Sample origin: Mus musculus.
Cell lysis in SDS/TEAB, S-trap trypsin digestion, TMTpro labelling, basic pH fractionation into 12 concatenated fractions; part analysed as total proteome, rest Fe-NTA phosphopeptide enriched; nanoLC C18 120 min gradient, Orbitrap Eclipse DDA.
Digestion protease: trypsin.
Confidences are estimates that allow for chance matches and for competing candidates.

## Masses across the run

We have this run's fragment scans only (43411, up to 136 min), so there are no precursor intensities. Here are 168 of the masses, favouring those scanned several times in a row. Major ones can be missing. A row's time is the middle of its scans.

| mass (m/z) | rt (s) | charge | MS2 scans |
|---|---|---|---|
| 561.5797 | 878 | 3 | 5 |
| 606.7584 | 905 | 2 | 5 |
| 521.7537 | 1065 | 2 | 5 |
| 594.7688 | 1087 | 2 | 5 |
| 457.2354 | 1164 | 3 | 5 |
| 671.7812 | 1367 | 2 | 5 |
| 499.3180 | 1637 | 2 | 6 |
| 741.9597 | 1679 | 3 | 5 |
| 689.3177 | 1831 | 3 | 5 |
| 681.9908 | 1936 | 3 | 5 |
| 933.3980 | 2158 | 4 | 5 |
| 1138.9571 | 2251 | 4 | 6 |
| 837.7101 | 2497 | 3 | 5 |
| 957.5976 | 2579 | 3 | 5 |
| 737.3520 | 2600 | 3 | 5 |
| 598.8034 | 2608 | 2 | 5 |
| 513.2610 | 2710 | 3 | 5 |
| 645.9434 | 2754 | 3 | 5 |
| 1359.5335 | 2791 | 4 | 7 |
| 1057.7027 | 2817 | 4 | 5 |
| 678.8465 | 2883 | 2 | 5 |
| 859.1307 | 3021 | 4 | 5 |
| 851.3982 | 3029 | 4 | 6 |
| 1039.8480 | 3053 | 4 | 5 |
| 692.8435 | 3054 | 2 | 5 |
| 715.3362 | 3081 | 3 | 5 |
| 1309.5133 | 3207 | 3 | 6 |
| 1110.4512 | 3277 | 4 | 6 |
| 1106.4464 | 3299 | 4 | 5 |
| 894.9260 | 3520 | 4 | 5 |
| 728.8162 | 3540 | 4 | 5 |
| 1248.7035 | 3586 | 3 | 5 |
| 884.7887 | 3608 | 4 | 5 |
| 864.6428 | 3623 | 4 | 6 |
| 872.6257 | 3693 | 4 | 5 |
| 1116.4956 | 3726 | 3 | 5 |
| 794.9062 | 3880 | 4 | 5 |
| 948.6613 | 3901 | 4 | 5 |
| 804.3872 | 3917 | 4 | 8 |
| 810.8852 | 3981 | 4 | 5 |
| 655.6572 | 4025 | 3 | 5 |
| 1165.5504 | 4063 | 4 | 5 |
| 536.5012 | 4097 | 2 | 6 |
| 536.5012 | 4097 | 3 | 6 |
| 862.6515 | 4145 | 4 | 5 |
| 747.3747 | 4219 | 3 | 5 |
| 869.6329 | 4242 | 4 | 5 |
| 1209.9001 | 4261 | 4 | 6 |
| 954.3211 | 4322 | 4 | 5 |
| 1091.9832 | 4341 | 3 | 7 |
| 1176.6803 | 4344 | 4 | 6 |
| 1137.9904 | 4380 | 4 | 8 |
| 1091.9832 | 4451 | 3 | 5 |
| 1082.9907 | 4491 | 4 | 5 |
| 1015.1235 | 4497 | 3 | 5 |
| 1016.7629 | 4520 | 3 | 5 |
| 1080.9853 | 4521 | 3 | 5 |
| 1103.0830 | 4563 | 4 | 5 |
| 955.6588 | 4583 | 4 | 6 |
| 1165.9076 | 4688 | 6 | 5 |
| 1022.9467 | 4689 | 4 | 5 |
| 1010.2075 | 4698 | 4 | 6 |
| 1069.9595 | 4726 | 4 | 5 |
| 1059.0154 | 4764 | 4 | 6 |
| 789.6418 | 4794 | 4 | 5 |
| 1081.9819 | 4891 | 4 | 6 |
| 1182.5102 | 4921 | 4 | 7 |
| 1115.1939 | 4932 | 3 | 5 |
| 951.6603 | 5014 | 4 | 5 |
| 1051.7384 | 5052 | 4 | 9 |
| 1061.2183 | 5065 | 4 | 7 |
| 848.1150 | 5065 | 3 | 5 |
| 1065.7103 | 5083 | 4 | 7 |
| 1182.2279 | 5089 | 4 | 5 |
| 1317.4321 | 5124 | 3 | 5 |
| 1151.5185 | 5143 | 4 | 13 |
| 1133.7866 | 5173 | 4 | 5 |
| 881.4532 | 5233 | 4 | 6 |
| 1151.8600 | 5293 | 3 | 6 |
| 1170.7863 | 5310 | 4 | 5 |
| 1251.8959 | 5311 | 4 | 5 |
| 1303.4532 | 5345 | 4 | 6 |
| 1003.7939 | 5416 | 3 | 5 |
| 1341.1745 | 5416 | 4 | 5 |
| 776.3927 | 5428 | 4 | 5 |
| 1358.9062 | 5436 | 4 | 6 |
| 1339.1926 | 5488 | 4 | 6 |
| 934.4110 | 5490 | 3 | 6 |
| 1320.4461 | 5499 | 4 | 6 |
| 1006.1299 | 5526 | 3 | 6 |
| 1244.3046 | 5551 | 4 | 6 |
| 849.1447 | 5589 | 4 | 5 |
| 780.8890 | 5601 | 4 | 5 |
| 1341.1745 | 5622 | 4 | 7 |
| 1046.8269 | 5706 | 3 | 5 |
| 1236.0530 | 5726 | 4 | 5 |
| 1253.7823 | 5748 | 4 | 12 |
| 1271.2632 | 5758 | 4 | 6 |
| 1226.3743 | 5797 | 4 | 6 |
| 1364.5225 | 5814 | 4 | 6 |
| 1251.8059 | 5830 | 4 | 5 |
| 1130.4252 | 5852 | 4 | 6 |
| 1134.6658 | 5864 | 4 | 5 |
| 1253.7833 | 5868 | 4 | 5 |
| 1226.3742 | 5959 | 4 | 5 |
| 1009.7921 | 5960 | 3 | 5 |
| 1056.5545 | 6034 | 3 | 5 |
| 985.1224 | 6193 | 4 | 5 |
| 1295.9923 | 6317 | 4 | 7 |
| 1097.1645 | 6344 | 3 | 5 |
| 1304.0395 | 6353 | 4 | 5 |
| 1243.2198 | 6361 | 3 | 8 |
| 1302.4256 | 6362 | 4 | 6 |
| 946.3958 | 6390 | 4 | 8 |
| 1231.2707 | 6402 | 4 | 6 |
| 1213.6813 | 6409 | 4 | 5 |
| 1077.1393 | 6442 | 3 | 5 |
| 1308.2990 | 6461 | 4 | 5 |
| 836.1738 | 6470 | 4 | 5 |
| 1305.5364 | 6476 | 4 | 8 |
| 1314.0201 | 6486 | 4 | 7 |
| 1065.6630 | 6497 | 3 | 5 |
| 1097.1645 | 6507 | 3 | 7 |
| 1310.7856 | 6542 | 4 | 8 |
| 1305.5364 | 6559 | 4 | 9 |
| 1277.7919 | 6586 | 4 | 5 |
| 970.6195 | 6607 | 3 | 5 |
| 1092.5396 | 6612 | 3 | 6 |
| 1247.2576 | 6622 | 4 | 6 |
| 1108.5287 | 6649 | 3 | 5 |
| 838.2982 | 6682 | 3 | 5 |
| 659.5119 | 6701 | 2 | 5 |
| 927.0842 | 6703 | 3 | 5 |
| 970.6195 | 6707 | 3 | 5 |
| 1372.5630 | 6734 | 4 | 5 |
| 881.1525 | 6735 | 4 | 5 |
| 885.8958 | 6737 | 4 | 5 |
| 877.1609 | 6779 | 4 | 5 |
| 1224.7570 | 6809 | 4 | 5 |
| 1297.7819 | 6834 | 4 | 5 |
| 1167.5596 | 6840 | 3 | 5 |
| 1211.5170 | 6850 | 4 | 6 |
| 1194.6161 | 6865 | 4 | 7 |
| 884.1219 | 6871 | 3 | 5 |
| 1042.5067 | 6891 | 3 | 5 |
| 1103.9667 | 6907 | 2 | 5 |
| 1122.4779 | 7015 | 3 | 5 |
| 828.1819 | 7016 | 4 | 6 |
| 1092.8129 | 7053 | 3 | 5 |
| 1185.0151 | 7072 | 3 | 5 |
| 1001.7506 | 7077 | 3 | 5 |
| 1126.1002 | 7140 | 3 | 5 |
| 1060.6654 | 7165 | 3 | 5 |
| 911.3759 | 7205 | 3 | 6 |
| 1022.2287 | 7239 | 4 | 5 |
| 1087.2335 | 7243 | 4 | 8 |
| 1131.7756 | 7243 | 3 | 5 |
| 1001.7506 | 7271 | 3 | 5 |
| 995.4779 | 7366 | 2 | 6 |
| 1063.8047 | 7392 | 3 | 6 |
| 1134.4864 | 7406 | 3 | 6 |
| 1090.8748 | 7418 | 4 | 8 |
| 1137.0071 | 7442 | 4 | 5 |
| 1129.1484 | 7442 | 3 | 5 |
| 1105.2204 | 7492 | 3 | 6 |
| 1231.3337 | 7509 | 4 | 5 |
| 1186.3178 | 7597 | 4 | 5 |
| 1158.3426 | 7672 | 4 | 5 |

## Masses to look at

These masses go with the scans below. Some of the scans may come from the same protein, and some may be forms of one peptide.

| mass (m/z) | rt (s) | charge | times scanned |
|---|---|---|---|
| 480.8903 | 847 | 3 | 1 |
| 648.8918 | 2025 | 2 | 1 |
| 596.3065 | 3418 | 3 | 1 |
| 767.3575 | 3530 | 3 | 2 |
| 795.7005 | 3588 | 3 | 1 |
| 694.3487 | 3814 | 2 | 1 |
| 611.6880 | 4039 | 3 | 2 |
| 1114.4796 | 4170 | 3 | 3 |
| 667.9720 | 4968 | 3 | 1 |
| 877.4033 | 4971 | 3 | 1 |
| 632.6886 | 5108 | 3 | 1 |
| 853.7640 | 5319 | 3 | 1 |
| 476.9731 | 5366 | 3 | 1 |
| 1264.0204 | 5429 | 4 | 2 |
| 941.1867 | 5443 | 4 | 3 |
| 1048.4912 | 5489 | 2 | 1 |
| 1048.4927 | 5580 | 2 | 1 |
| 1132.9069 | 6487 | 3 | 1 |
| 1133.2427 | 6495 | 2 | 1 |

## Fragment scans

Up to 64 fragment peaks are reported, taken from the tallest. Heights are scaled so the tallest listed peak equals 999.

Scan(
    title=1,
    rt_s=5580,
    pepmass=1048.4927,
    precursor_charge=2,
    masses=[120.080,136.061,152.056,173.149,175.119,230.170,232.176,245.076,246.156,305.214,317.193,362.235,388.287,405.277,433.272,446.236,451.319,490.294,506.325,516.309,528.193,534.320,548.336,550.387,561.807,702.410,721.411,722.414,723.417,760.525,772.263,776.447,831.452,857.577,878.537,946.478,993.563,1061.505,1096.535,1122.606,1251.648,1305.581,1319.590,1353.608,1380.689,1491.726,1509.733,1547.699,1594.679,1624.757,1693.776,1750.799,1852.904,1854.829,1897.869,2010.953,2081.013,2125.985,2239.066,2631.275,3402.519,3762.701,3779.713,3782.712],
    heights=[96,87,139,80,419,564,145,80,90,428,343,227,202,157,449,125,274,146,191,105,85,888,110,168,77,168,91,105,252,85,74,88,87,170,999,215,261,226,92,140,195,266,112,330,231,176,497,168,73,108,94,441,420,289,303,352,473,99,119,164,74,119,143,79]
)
Labelled peaks:
ion	m/z
y5+	878.537
y10+	1509.733
intact tag	305.214
y1+	175.119
y3+	317.193
y6+	993.563
y9+	1380.689
y8+	1251.648
y10-H2O+	1491.726
y7+	1122.606
y4+	446.236
y11+	1624.757
y2+	246.156
y7++	561.807
Sequence: [TMTpro]-S[Phospho]DEEEEDK[TMTpro]EAAR (0.90)

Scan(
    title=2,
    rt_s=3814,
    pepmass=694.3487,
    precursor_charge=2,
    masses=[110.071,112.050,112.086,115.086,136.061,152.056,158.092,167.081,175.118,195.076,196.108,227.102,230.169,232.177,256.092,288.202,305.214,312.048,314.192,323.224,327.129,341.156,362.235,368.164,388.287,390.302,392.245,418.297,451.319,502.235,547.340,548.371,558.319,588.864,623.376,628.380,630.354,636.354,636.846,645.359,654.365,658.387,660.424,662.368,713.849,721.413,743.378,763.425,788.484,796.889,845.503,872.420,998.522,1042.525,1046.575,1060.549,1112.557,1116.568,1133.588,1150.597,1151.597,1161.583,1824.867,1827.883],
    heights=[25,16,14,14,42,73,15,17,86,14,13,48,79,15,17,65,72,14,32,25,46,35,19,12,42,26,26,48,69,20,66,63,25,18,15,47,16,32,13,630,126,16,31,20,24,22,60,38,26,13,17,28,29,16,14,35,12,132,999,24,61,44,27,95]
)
Labelled peaks:
ion	m/z
p-H3PO4++	645.359
y1+	175.118
intact tag	305.214
b2+	547.340
y7-H3PO4+	743.378
b1+	418.297
b3+	660.424
y8-H3PO4+	872.420
b4+	788.484
a1+	390.302
y5-H3PO4+	502.235
b5+	845.503
y1-NH3+	158.092
b7+	1046.575
imm. R-NH3	112.086
Sequence: [TMTpro]-LELQGSNS[Phospho]R (0.90); else [TMTpro]-LELQGS[Phospho]NSR (0.10)
The fragments leave the site open.

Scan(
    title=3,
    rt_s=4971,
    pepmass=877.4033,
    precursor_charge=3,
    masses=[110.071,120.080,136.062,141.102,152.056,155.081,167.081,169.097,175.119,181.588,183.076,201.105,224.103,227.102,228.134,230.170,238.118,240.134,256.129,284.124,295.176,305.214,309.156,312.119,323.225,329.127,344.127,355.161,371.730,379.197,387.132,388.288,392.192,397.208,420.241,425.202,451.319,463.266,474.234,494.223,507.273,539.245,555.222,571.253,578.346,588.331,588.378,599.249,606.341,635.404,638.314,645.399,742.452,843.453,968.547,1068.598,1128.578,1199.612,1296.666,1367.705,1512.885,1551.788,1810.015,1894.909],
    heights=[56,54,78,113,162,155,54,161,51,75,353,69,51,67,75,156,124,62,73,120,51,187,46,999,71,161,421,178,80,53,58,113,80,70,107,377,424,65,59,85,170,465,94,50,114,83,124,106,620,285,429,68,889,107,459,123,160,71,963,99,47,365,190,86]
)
Labelled peaks:
ion	m/z
b3-H3PO4+	312.119
y9+	1296.666
y4+	742.452
b5-H3PO4+	539.245
y6+	968.547
b6-H3PO4+	638.314
y1+	451.319
int. PMD	344.127
b4-H3PO4+	425.202
y12+	1551.788
b2-H3PO4+	183.076
intact tag	305.214
int. PAC[Carbamidomethyl]	329.127
int. AP	169.097
y7+	1128.578
int. PG	155.081
int. PSA-H2O	238.118
y2+	588.378
int. EPG	284.124
int. AP-CO	141.102
int. PMDPSA	599.249
y10+	1367.705
int. PAC[Carbamidomethyl]PE	555.222
y15+	1894.909
y4++	371.730
int. LN	228.134
int. PSA	256.129
y8+	1199.612
y3+	645.399
int. PE	227.102
int. APA	240.134
int. C[Carbamidomethyl]PE	387.132
imm. H	110.071
Sequence: [Acetyl]-S[Phospho]AELNVPMDPSAPAC[Carbamidomethyl]PEPGHK[TMTpro] (0.99)

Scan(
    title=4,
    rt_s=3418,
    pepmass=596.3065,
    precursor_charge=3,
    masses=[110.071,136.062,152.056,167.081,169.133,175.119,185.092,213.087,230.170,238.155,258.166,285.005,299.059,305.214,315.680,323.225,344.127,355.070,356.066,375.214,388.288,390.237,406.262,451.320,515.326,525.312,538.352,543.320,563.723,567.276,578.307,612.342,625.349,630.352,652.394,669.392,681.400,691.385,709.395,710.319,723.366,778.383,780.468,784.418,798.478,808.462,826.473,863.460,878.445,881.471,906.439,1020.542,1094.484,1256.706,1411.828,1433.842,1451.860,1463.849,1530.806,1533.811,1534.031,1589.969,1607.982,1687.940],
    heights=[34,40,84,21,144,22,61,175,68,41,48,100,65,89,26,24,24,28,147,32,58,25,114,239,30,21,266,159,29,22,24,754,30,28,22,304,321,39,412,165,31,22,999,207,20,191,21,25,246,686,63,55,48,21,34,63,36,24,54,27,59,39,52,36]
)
Labelled peaks:
ion	m/z
b3-H3PO4+	612.342
y5+	881.471
b4-H3PO4+	709.395
y3+	669.392
y2+	538.352
a5+	878.445
y1+	451.320
y4+	784.418
b5-H3PO4+	808.462
int. PD	213.087
b3+	710.319
b2+	543.320
b1+	406.262
intact tag	305.214
b5+	906.439
int. PD-CO	185.092
b7-H3PO4+	1020.542
imm. H	110.071
a2+	515.326
y5-H2O+	863.460
int. PDM	344.127
b2-H2O+	525.312
Sequence: [TMTpro]-THS[Phospho]PVPDMSK[TMTpro] (0.99)

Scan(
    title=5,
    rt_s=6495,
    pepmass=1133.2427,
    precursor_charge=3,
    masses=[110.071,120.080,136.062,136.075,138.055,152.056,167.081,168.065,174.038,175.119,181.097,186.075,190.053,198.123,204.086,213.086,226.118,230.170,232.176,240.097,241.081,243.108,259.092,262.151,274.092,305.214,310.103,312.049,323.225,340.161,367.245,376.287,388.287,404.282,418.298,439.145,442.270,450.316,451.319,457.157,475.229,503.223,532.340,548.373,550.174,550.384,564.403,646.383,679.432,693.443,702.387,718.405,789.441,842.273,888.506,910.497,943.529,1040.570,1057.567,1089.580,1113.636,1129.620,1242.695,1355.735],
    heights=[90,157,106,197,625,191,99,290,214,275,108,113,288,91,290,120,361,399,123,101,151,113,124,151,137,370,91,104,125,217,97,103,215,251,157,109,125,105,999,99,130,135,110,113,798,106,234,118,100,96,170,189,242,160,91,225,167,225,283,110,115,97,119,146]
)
Labelled peaks:
ion	m/z
intact tag	305.214
y1+	175.119
b1+	404.282
y7+	702.387
y9+	943.529
y13+	1355.735
b9-H3PO4+	1242.695
b3+	646.383
y11+	1113.636
b2+	532.340
a1+	376.287
b8-H3PO4+	1129.620
Sequence: [TMTpro]-VQNTS[Phospho]LEAIVQNASSDNQGIQLSAVQAAR isolated at M+1 (0.55); else [TMTpro]-VQNT[Phospho]SLEAIVQNASSDNQGIQLSAVQAAR isolated at M+1 (0.35)
The fragments leave the site open.

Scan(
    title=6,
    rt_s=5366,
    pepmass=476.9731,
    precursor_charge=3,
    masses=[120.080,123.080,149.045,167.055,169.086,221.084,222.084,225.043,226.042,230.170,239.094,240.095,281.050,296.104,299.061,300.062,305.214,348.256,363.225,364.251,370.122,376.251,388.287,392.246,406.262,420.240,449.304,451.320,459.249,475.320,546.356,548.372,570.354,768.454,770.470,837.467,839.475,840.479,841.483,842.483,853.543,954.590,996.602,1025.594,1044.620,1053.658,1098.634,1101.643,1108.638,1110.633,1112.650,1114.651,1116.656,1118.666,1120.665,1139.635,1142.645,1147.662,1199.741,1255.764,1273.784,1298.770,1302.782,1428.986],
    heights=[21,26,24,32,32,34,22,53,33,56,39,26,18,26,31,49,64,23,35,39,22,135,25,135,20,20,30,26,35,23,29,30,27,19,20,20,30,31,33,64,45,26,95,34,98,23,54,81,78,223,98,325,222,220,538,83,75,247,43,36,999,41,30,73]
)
Labelled peaks:
ion	m/z
b1+	376.251
intact tag	305.214
y5+	954.590
y1+	451.320
y6+	1053.658
b2+	475.320
a1+	348.256
Sequence: [TMTpro]-AVLNYLK[TMTpro] (0.80)

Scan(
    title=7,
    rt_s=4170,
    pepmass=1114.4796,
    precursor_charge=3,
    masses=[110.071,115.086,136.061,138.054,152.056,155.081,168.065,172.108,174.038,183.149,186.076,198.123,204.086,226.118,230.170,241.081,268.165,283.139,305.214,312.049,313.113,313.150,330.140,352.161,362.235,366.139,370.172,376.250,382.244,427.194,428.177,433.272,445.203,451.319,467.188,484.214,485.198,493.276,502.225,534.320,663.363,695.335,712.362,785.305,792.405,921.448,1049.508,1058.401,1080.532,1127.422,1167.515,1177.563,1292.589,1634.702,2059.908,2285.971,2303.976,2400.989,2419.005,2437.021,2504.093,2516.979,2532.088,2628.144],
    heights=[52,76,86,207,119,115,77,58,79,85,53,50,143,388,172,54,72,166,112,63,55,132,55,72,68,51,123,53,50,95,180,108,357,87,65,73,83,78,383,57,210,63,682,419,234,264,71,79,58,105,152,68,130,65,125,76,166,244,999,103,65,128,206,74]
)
Labelled peaks:
ion	m/z
b20-H3PO4+	2419.005
y7+	712.362
int. PQ	226.118
y5+	502.225
y4+	445.203
b6+	921.448
b5+	792.405
b4+	663.363
b21-H3PO4+	2532.088
y4-NH3+	428.177
int. GPQ	283.139
b19-H3PO4+	2303.976
y11-NH3+	1167.515
int. PQS	313.150
b9+	1292.589
b20+	2516.979
b17-H3PO4+	2059.908
int. GPQS	370.172
int. GP	155.081
intact tag	305.214
b2+	433.272
y4-H2O+	427.194
y5-NH3+	485.198
int. PLGPQ	493.276
y5-H2O+	484.214
int. PLG	268.165
b7+	1049.508
b1+	362.235
b8+	1177.563
b13-H3PO4+	1634.702
y7-NH3+	695.335
b3+	534.320
y3-H2O+	330.140
int. PQ-CO	198.123
Sequence: [TMTpro]-GATEEEQQDS[Phospho]GSEPRGDEDDIPLGPQSN (0.50); else [TMTpro]-GATEEEQQDSGS[Phospho]EPRGDEDDIPLGPQSN (0.50)
The fragments leave the site open.

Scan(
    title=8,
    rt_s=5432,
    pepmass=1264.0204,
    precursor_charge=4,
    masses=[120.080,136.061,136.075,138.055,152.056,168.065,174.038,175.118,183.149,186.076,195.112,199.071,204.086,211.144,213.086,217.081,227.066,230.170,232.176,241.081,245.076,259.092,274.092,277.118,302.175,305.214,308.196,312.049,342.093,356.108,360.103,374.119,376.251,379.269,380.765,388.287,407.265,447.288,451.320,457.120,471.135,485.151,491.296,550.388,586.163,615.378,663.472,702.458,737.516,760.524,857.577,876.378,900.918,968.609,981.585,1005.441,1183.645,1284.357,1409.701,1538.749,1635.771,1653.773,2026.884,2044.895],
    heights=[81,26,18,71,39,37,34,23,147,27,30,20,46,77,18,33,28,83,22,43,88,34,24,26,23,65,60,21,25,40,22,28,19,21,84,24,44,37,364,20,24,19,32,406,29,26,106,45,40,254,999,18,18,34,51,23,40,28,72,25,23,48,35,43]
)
Labelled peaks:
ion	m/z
y5+	857.577
y2+	550.388
y1+	451.320
y4+	760.524
int. PI-CO	183.149
y3+	663.472
int. ED	245.076
y4++	380.765
imm. F	120.080
int. PI	211.144
b7-H2O+	1409.701
intact tag	305.214
int. PPI	308.196
b3+	981.585
b9-H2O+	1653.773
int. PPIV	407.265
b12+	2044.895
int. EE-H2O	241.081
int. EDE-H2O	356.108
b5+	1183.645
b1+	737.516
b12-H2O+	2026.884
y6-H2O+	968.609
int. EE	259.092
int. ED-CO	217.081
b3++	491.296
int. PP	195.112
int. ED-H2O	227.066
int. EDE	374.119
int. EF	277.118
b8-H2O+	1538.749
int. DED-H2O	342.093
int. DED	360.103
b10++	900.918
Sequence: [TMTpro]-K[TMTpro]EDSDEDEDEEDEDDS[Phospho]DEDEDDEEEDEFEPPIVK[TMTpro] (0.75); else [TMTpro]-K[TMTpro]EDS[Phospho]DEDEDEEDEDDSDEDEDDEEEDEFEPPIVK[TMTpro] (0.15)
The fragments leave the site open.

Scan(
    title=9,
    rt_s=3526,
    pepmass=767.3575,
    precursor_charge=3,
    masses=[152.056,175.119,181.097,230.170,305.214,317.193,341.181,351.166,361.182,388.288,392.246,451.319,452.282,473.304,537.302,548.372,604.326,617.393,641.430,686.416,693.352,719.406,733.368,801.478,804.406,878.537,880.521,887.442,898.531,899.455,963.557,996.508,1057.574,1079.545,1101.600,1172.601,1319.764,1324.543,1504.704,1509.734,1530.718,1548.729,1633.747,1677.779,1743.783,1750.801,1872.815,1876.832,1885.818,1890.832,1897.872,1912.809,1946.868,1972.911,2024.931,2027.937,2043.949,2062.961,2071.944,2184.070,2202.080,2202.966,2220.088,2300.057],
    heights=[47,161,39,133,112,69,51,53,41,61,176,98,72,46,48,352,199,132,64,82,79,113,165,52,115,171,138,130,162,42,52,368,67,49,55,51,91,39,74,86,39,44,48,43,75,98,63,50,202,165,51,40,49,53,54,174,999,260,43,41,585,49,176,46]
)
Against scan 1, the neutral mass is about 204.08 Da heavier. Shared peaks include that scan's y1+, y3+, y5+ and y10+.
Labelled peaks:
ion	m/z
y5+	878.537
y1+	175.119
intact tag	305.214
y13-H3PO4+	1750.801
y10+	1509.734
b4-H3PO4+	693.352
b1+	452.282
y3+	317.193
p+	2300.057
b9-H3PO4+	1324.543
Sequence: [TMTpro]-FGS[Phospho]DEEEEDK[TMTpro]EAAR (0.70)

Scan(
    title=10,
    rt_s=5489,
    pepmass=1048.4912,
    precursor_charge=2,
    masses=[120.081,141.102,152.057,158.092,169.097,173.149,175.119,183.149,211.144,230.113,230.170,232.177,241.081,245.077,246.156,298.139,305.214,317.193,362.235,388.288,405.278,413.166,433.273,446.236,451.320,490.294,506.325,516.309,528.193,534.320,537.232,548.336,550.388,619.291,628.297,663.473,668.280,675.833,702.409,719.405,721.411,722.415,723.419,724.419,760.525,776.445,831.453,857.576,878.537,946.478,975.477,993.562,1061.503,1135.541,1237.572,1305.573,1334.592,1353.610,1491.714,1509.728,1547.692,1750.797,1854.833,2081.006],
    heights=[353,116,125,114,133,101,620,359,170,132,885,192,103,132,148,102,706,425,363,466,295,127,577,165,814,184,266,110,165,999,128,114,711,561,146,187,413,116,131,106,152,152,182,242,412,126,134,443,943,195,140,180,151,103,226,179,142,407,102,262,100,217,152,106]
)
The same precursor as scan 1, but 2 min earlier. Shared peaks include scan 1's y1+, y2+, y3+, y4+, y5+, y6+ and y10+.
Labelled peaks:
ion	m/z
y5+	878.537
intact tag	305.214
y1+	175.119
y3+	317.193
y10+	1509.728
y6+	993.562
y4+	446.236
y2+	246.156
y1-NH3+	158.092
y10-H2O+	1491.714
Sequence: [TMTpro]-S[Phospho]DEEEEDK[TMTpro]EAAR (0.99)

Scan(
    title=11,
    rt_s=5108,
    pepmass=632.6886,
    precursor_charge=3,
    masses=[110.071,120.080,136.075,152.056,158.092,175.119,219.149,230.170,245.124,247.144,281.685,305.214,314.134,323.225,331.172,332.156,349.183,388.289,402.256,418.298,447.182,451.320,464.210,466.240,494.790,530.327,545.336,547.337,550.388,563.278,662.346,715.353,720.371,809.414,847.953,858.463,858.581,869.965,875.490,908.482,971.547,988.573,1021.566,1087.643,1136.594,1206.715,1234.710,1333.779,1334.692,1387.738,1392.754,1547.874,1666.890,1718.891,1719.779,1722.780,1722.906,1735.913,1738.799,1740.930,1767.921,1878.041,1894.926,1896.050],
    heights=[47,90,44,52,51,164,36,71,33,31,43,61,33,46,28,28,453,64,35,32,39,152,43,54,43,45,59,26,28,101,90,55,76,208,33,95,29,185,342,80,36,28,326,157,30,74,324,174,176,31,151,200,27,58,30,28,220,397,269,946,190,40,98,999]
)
Labelled peaks:
ion	m/z
p+	1896.050
y3+	349.183
b5+	875.490
y9+	1021.566
b8+	1234.710
y7+	809.414
b11+	1547.874
y12+	1334.692
b9+	1333.779
y1+	175.119
b7+	1087.643
y5+	563.278
b5-NH3+	858.463
imm. F	120.080
y6+	662.346
y8+	908.482
a8+	1206.715
intact tag	305.214
b2-NH3+	545.336
y1-NH3+	158.092
b2++	281.685
y4+	464.210
b6++	494.790
y4-NH3+	447.182
int. VF-CO	219.149
b6-NH3+	971.547
y2-NH3+	245.124
int. PTD	314.134
int. VF	247.144
y10+	1136.594
y3-NH3+	332.156
b6+	988.573
y3-H2O+	331.172
Sequence: [TMTpro]-TRPTDLVFVVDSSR (0.99)

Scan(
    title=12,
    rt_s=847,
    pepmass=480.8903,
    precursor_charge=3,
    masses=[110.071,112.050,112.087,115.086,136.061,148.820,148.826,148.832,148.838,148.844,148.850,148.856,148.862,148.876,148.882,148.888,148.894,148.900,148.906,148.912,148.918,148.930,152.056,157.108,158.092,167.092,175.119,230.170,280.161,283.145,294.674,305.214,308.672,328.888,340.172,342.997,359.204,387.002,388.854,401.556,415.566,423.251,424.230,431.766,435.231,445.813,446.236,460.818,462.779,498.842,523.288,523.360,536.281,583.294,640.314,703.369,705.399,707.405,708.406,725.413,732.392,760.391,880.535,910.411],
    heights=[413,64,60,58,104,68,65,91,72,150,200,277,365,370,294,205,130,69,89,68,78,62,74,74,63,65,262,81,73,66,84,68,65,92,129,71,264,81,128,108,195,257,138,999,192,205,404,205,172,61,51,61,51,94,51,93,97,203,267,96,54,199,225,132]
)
Labelled peaks:
ion	m/z
imm. H	110.071
y4+	446.236
y3+	359.204
y1+	175.119
b6-H3PO4+	760.391
y10-H3PO4+	910.411
y5+	583.294
b5-H3PO4+	703.369
y1-H2O+	157.108
intact tag	305.214
y5-H2O++	283.145
y1-NH3+	158.092
imm. R-NH3	112.087
y6+	640.314
Sequence: [TMTpro]-QGS[Phospho]GSGHSPSR (0.90); else [TMTpro]-QGSGS[Phospho]GHSPSR (0.10)
The fragments leave the site open.

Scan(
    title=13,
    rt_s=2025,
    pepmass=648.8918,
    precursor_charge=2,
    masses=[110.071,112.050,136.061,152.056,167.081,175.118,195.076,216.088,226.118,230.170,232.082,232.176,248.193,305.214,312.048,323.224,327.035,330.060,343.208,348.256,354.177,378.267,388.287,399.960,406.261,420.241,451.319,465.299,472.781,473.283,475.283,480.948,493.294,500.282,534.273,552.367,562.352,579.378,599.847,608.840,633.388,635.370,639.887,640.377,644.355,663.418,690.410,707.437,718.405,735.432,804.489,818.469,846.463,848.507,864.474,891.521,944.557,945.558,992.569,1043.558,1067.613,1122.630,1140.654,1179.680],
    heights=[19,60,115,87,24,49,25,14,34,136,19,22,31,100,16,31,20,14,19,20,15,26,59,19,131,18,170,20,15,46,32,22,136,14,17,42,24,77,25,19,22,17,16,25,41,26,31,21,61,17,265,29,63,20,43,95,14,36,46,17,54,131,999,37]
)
Labelled peaks: nothing assigned
Sequence: unassigned

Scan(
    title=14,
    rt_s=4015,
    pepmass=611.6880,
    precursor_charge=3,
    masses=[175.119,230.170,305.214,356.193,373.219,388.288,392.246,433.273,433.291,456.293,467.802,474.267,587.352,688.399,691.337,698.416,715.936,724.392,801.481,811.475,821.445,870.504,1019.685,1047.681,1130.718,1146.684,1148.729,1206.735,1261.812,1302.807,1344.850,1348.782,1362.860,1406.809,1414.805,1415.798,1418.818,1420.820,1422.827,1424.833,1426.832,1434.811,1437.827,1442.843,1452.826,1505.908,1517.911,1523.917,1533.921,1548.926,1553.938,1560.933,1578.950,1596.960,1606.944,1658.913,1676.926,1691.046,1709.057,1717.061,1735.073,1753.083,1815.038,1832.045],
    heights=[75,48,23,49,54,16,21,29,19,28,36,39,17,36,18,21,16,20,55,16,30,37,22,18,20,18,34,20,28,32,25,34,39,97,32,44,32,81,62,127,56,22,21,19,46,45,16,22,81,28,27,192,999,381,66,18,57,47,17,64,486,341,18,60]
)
Labelled peaks:
ion	m/z
y1+	175.119
y7+	801.481
y3+	373.219
y3-NH3+	356.193
y4+	474.267
b7-H3PO4+	1362.860
y8-H3PO4+	870.504
y6+	688.399
b3-H3PO4++	467.802
b5-H3PO4+	1148.729
y9-H3PO4+	1302.807
b1+	433.273
b6-H3PO4+	1261.812
intact tag	305.214
b2++	433.291
b4-H3PO4+	1047.681
y5+	587.352
Sequence: [TMTpro]-QK[TMTpro]S[Phospho]LTLTPTR (0.99)

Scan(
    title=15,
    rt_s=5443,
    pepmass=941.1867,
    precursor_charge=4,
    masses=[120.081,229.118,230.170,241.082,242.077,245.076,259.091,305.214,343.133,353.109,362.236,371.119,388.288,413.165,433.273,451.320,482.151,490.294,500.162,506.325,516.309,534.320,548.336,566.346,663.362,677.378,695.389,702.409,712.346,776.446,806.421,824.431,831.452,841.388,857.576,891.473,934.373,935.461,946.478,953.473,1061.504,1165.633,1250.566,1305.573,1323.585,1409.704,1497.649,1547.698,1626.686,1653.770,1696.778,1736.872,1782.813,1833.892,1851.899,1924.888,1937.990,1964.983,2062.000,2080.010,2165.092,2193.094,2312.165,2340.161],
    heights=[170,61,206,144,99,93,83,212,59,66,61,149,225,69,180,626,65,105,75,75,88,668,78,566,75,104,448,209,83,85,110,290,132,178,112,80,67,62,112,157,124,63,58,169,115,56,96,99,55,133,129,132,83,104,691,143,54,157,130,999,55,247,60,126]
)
Labelled peaks:
ion	m/z
b3+	534.320
y1+	451.320
y2+	566.346
y3+	695.389
y4+	824.431
intact tag	305.214
b5+	702.409
b2+	433.273
imm. F	120.081
b10+	1305.573
y5+	953.473
int. EE-H2O	241.082
b6+	831.452
b8+	1061.504
y9-H3PO4+	1323.585
b7+	946.478
y4-H2O+	806.421
y3-H2O+	677.378
int. ED	245.076
b3-H2O+	516.309
int. DK[TMTpro]DI	776.446
int. EE	259.091
y2-H2O+	548.336
int. DK[TMTpro]D	663.362
a3+	506.325
int. PAED	413.165
y5-H2O+	935.461
int. DI	229.118
b1+	362.236
Sequence: [TMTpro]-GATPAEDDEDK[TMTpro]DIDLFGS[Phospho]DEEEEDK[TMTpro] (0.99)

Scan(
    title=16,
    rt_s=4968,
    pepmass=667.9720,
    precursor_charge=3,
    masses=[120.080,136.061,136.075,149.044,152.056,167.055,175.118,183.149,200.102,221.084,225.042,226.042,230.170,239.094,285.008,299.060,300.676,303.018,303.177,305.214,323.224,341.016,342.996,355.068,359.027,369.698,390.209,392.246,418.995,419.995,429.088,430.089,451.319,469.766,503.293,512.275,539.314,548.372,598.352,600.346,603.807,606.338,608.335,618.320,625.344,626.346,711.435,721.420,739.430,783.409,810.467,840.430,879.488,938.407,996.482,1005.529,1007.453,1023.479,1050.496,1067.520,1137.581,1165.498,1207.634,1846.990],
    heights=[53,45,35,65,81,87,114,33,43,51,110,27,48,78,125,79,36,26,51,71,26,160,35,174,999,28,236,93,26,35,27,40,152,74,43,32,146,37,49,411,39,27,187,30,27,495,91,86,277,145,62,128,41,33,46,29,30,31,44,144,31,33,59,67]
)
Labelled peaks:
ion	m/z
b3+	626.346
y5+	600.346
b4+	739.430
y3+	390.209
b3-H2O+	608.335
b2+	539.314
y7-H3PO4+	783.409
y8-H3PO4+	840.430
y1+	175.118
b1+	392.246
a4+	711.435
b4-H2O+	721.420
intact tag	305.214
b5+	810.467
imm. F	120.080
y2+	303.177
a3+	598.352
y4+	503.293
b6-H3PO4+	879.488
y5++	300.676
y8+	938.407
y11-H3PO4+	1165.498
b9-H3PO4+	1137.581
Sequence: [TMTpro]-SFSLAS[Phospho]SGNS[Phospho]PISQR (0.60); else [TMTpro]-SFSLASS[Phospho]GNS[Phospho]PISQR (0.40)
The fragments leave the site open.

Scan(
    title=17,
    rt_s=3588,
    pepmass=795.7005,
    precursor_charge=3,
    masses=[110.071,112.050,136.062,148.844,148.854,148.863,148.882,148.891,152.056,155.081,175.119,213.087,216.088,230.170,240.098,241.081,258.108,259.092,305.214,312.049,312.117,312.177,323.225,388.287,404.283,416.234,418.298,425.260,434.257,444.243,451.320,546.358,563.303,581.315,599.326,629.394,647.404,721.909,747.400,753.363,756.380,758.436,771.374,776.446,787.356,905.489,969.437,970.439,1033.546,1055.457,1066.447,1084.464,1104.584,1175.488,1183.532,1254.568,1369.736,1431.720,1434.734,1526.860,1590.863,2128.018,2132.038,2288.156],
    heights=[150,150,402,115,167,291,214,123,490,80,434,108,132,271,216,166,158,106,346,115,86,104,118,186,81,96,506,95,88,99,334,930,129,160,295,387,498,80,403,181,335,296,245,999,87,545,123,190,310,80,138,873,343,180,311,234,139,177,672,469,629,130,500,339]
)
Labelled peaks:
ion	m/z
b4+	776.446
b2+	546.358
y10-H3PO4+	1084.464
b5+	905.489
b1+	418.298
b3+	647.404
y1+	175.119
b3-H2O+	629.394
intact tag	305.214
b7+	1104.584
y11-H3PO4+	1183.532
b6+	1033.546
b4-H2O+	758.436
y5+	599.326
y7+	771.374
y12-H3PO4+	1254.568
int. EQ-H2O	240.098
y7-H2O+	753.363
int. EE-H2O	241.081
y5-H2O+	581.315
int. EQ	258.108
imm. H	110.071
y9-H3PO4+	969.437
int. EE	259.092
y2+	312.177
y3+	425.260
Sequence: [TMTpro]-LQTEEQAVDS[Phospho]EGDSSLHR (0.80); else [TMTpro]-LQTEEQAVDSEGDSS[Phospho]LHR (0.10); else [TMTpro]-LQTEEQAVDSEGDS[Phospho]SLHR (0.05)
The fragments leave the site open.

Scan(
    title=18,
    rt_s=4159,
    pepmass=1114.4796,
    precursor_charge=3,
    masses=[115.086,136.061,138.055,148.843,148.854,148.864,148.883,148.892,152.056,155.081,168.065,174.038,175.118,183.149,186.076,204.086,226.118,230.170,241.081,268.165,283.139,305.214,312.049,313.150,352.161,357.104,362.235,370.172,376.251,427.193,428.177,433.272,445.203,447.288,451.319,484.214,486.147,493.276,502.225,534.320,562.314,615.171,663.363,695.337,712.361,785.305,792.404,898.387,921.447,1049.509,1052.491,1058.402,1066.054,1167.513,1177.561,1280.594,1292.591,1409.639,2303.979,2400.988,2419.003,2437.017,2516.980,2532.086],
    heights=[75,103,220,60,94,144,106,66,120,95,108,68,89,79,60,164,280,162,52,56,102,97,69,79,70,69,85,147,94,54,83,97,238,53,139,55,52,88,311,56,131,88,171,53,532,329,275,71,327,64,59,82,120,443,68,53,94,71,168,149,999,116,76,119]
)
Labelled peaks:
ion	m/z
b20-H3PO4+	2419.003
y7+	712.361
y11-NH3+	1167.513
b6+	921.447
y5+	502.225
int. PQ	226.118
b5+	792.404
y4+	445.203
b4+	663.363
b19-H3PO4+	2303.979
int. GPQS	370.172
b21-H3PO4+	2532.086
int. GPQ	283.139
intact tag	305.214
b2+	433.272
int. GP	155.081
b9+	1292.591
int. PLGPQ	493.276
b1+	362.235
y4-NH3+	428.177
int. PQS	313.150
b20+	2516.980
b8+	1177.561
b7+	1049.509
b3+	534.320
int. PLG	268.165
y5-H2O+	484.214
y4-H2O+	427.193
y7-NH3+	695.337
Sequence: [TMTpro]-GATEEEQQDS[Phospho]GSEPRGDEDDIPLGPQSN (0.55); else [TMTpro]-GATEEEQQDSGS[Phospho]EPRGDEDDIPLGPQSN (0.40)
The fragments leave the site open.

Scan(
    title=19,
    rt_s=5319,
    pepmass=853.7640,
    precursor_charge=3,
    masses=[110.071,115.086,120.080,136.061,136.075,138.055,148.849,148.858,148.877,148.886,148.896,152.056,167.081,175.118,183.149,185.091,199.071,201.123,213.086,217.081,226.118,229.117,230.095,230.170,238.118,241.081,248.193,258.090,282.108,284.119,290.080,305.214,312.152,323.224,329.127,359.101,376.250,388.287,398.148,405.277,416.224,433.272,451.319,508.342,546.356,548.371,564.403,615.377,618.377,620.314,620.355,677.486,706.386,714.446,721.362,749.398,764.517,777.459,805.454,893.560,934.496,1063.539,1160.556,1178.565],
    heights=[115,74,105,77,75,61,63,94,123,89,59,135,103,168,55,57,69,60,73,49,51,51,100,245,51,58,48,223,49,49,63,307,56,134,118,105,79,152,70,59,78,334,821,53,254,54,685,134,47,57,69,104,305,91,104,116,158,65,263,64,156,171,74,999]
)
Labelled peaks:
ion	m/z
b7+	1178.565
y1+	451.319
y2+	564.403
b1+	433.272
intact tag	305.214
b3+	706.386
b4+	805.454
b2+	546.356
int. PC[Carbamidomethyl]	258.090
b6+	1063.539
y4+	764.517
b5+	934.496
int. PC[Carbamidomethyl]A	329.127
y3+	677.486
int. PC[Carbamidomethyl]-CO	230.095
b7-H2O+	1160.556
int. DP	213.086
int. ES-H2O	199.071
a4+	777.459
y5+	893.560
int. C[Carbamidomethyl]E	290.080
int. SI	201.123
a1+	405.277
int. DP-CO	185.091
int. VE	229.117
int. ES	217.081
Sequence: [TMTpro]-QIC[Carbamidomethyl]VEEDPC[Carbamidomethyl]AC[Carbamidomethyl]ESILK[TMTpro] (0.99)

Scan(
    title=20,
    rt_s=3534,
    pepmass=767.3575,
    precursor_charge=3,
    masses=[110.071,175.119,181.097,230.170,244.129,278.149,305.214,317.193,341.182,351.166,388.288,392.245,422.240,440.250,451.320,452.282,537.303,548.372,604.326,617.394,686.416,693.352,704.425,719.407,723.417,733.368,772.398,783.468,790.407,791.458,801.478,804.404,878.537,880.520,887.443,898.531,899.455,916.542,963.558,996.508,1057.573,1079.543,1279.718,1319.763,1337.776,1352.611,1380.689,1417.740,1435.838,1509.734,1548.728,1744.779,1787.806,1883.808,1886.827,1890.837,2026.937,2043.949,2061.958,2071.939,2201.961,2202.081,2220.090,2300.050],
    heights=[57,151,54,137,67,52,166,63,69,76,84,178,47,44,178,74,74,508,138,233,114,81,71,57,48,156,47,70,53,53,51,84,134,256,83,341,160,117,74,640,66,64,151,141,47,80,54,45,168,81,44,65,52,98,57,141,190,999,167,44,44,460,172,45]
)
Relative to scan 1, this peptide measures about 204.08 Da heavier. Recurring here: scan 1's y1+, y3+, y5+, y9+ and y10+.
Labelled peaks:
ion	m/z
intact tag	305.214
y1+	175.119
y5+	878.537
b4-H3PO4+	693.352
y10+	1509.734
b1+	452.282
y3+	317.193
y9+	1380.689
p+	2300.050
Sequence: [TMTpro]-FGS[Phospho]DEEEEDK[TMTpro]EAAR (0.85)

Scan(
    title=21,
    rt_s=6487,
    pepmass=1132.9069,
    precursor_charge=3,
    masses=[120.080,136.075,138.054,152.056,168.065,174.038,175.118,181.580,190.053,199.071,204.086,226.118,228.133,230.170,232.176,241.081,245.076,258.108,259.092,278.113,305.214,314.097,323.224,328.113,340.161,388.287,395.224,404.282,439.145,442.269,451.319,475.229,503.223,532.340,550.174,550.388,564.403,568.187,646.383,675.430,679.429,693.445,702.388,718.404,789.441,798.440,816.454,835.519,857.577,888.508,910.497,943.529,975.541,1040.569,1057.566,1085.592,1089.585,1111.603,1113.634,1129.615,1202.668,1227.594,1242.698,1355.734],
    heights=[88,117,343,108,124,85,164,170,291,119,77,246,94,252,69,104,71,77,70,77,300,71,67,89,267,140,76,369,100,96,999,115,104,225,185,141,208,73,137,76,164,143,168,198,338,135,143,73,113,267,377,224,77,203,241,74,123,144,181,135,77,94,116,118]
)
Labelled peaks:
ion	m/z
b1+	404.282
intact tag	305.214
b2+	532.340
y9+	943.529
y11+	1113.634
y7+	702.388
y1+	175.118
b5-H3PO4+	816.454
b3+	646.383
b8-H3PO4+	1129.615
y8-NH3+	798.440
y13+	1355.734
b9-H3PO4+	1242.698
b8+	1227.594
Sequence: [TMTpro]-VQNTS[Phospho]LEAIVQNASSDNQGIQLSAVQAAR (0.60); else [TMTpro]-VQNT[Phospho]SLEAIVQNASSDNQGIQLSAVQAAR (0.30)
The fragments leave the site open.

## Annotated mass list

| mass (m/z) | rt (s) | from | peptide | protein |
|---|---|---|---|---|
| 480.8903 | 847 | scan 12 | [TMTpro]-QGS[Phospho]GSGHSPSR (site uncertain) | HRNR of Homo sapiens, a contaminant |
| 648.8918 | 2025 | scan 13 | unknown | - |
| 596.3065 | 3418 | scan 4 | [TMTpro]-THS[Phospho]PVPDMSK[TMTpro] | Zcchc8 |
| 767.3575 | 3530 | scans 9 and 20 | [TMTpro]-FGS[Phospho]DEEEEDK[TMTpro]EAAR | Eef1d |
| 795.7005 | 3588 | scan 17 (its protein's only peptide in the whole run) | [TMTpro]-LQTEEQAVDS[Phospho]EGDSSLHR (site uncertain) | Tmem175 (rests on one peptide) |
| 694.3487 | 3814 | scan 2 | [TMTpro]-LELQGSNS[Phospho]R (site uncertain) | Ncl |
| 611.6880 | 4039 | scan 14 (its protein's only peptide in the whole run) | [TMTpro]-QK[TMTpro]S[Phospho]LTLTPTR | Ccdc88a (rests on one peptide) |
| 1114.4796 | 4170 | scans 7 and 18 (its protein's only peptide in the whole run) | [TMTpro]-GATEEEQQDS[Phospho]GSEPRGDEDDIPLGPQSN (site uncertain) | Ddx41 (rests on one peptide) |
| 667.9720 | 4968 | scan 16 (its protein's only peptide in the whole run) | [TMTpro]-SFSLAS[Phospho]SGNS[Phospho]PISQR (site uncertain) | Osbpl11 (rests on one peptide) |
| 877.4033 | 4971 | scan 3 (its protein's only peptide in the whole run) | [Acetyl]-S[Phospho]AELNVPMDPSAPAC[Carbamidomethyl]PEPGHK[TMTpro] | Orai2 (rests on one peptide) |
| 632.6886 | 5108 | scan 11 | [TMTpro]-TRPTDLVFVVDSSR | Matn1 |
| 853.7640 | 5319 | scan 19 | [TMTpro]-QIC[Carbamidomethyl]VEEDPC[Carbamidomethyl]AC[Carbamidomethyl]ESILK[TMTpro] | Matn1 |
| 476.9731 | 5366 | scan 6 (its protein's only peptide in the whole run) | [TMTpro]-AVLNYLK[TMTpro] (uncertain) | Tex30, if the peptide is right (rests on one peptide) |
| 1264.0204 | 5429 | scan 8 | [TMTpro]-K[TMTpro]EDSDEDEDEEDEDDS[Phospho]DEDEDDEEEDEFEPPIVK[TMTpro] (site uncertain) | Ncl |
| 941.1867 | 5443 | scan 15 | [TMTpro]-GATPAEDDEDK[TMTpro]DIDLFGS[Phospho]DEEEEDK[TMTpro] | Eef1d |
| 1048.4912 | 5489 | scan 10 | [TMTpro]-S[Phospho]DEEEEDK[TMTpro]EAAR | Eef1d |
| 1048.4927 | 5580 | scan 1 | [TMTpro]-S[Phospho]DEEEEDK[TMTpro]EAAR | Eef1d |
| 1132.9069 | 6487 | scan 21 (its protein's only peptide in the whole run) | [TMTpro]-VQNTS[Phospho]LEAIVQNASSDNQGIQLSAVQAAR (site uncertain) | Kpna4 (rests on one peptide) |
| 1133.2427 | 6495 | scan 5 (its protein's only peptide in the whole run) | [TMTpro]-VQNTS[Phospho]LEAIVQNASSDNQGIQLSAVQAAR isolated at M+1 (site uncertain) | Kpna4 (rests on one peptide) |

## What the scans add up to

- Scans 1, 10, 15 and 20: 3 peptides of Elongation factor 1-delta (Eef1d, P57776). These scans cover residues 145-173 of its 281 residues. Scan 9 may belong here too.
- Scans 2 and 8: 2 peptides of Nucleolin (Ncl, P09405). These scans cover residues 142-175 and 556-564 of its 707 residues.
- Scans 11 and 19: 2 peptides of Matrilin-1 (Matn1, P51942). These scans cover residues 41-54 and 454-469 of its 500 residues.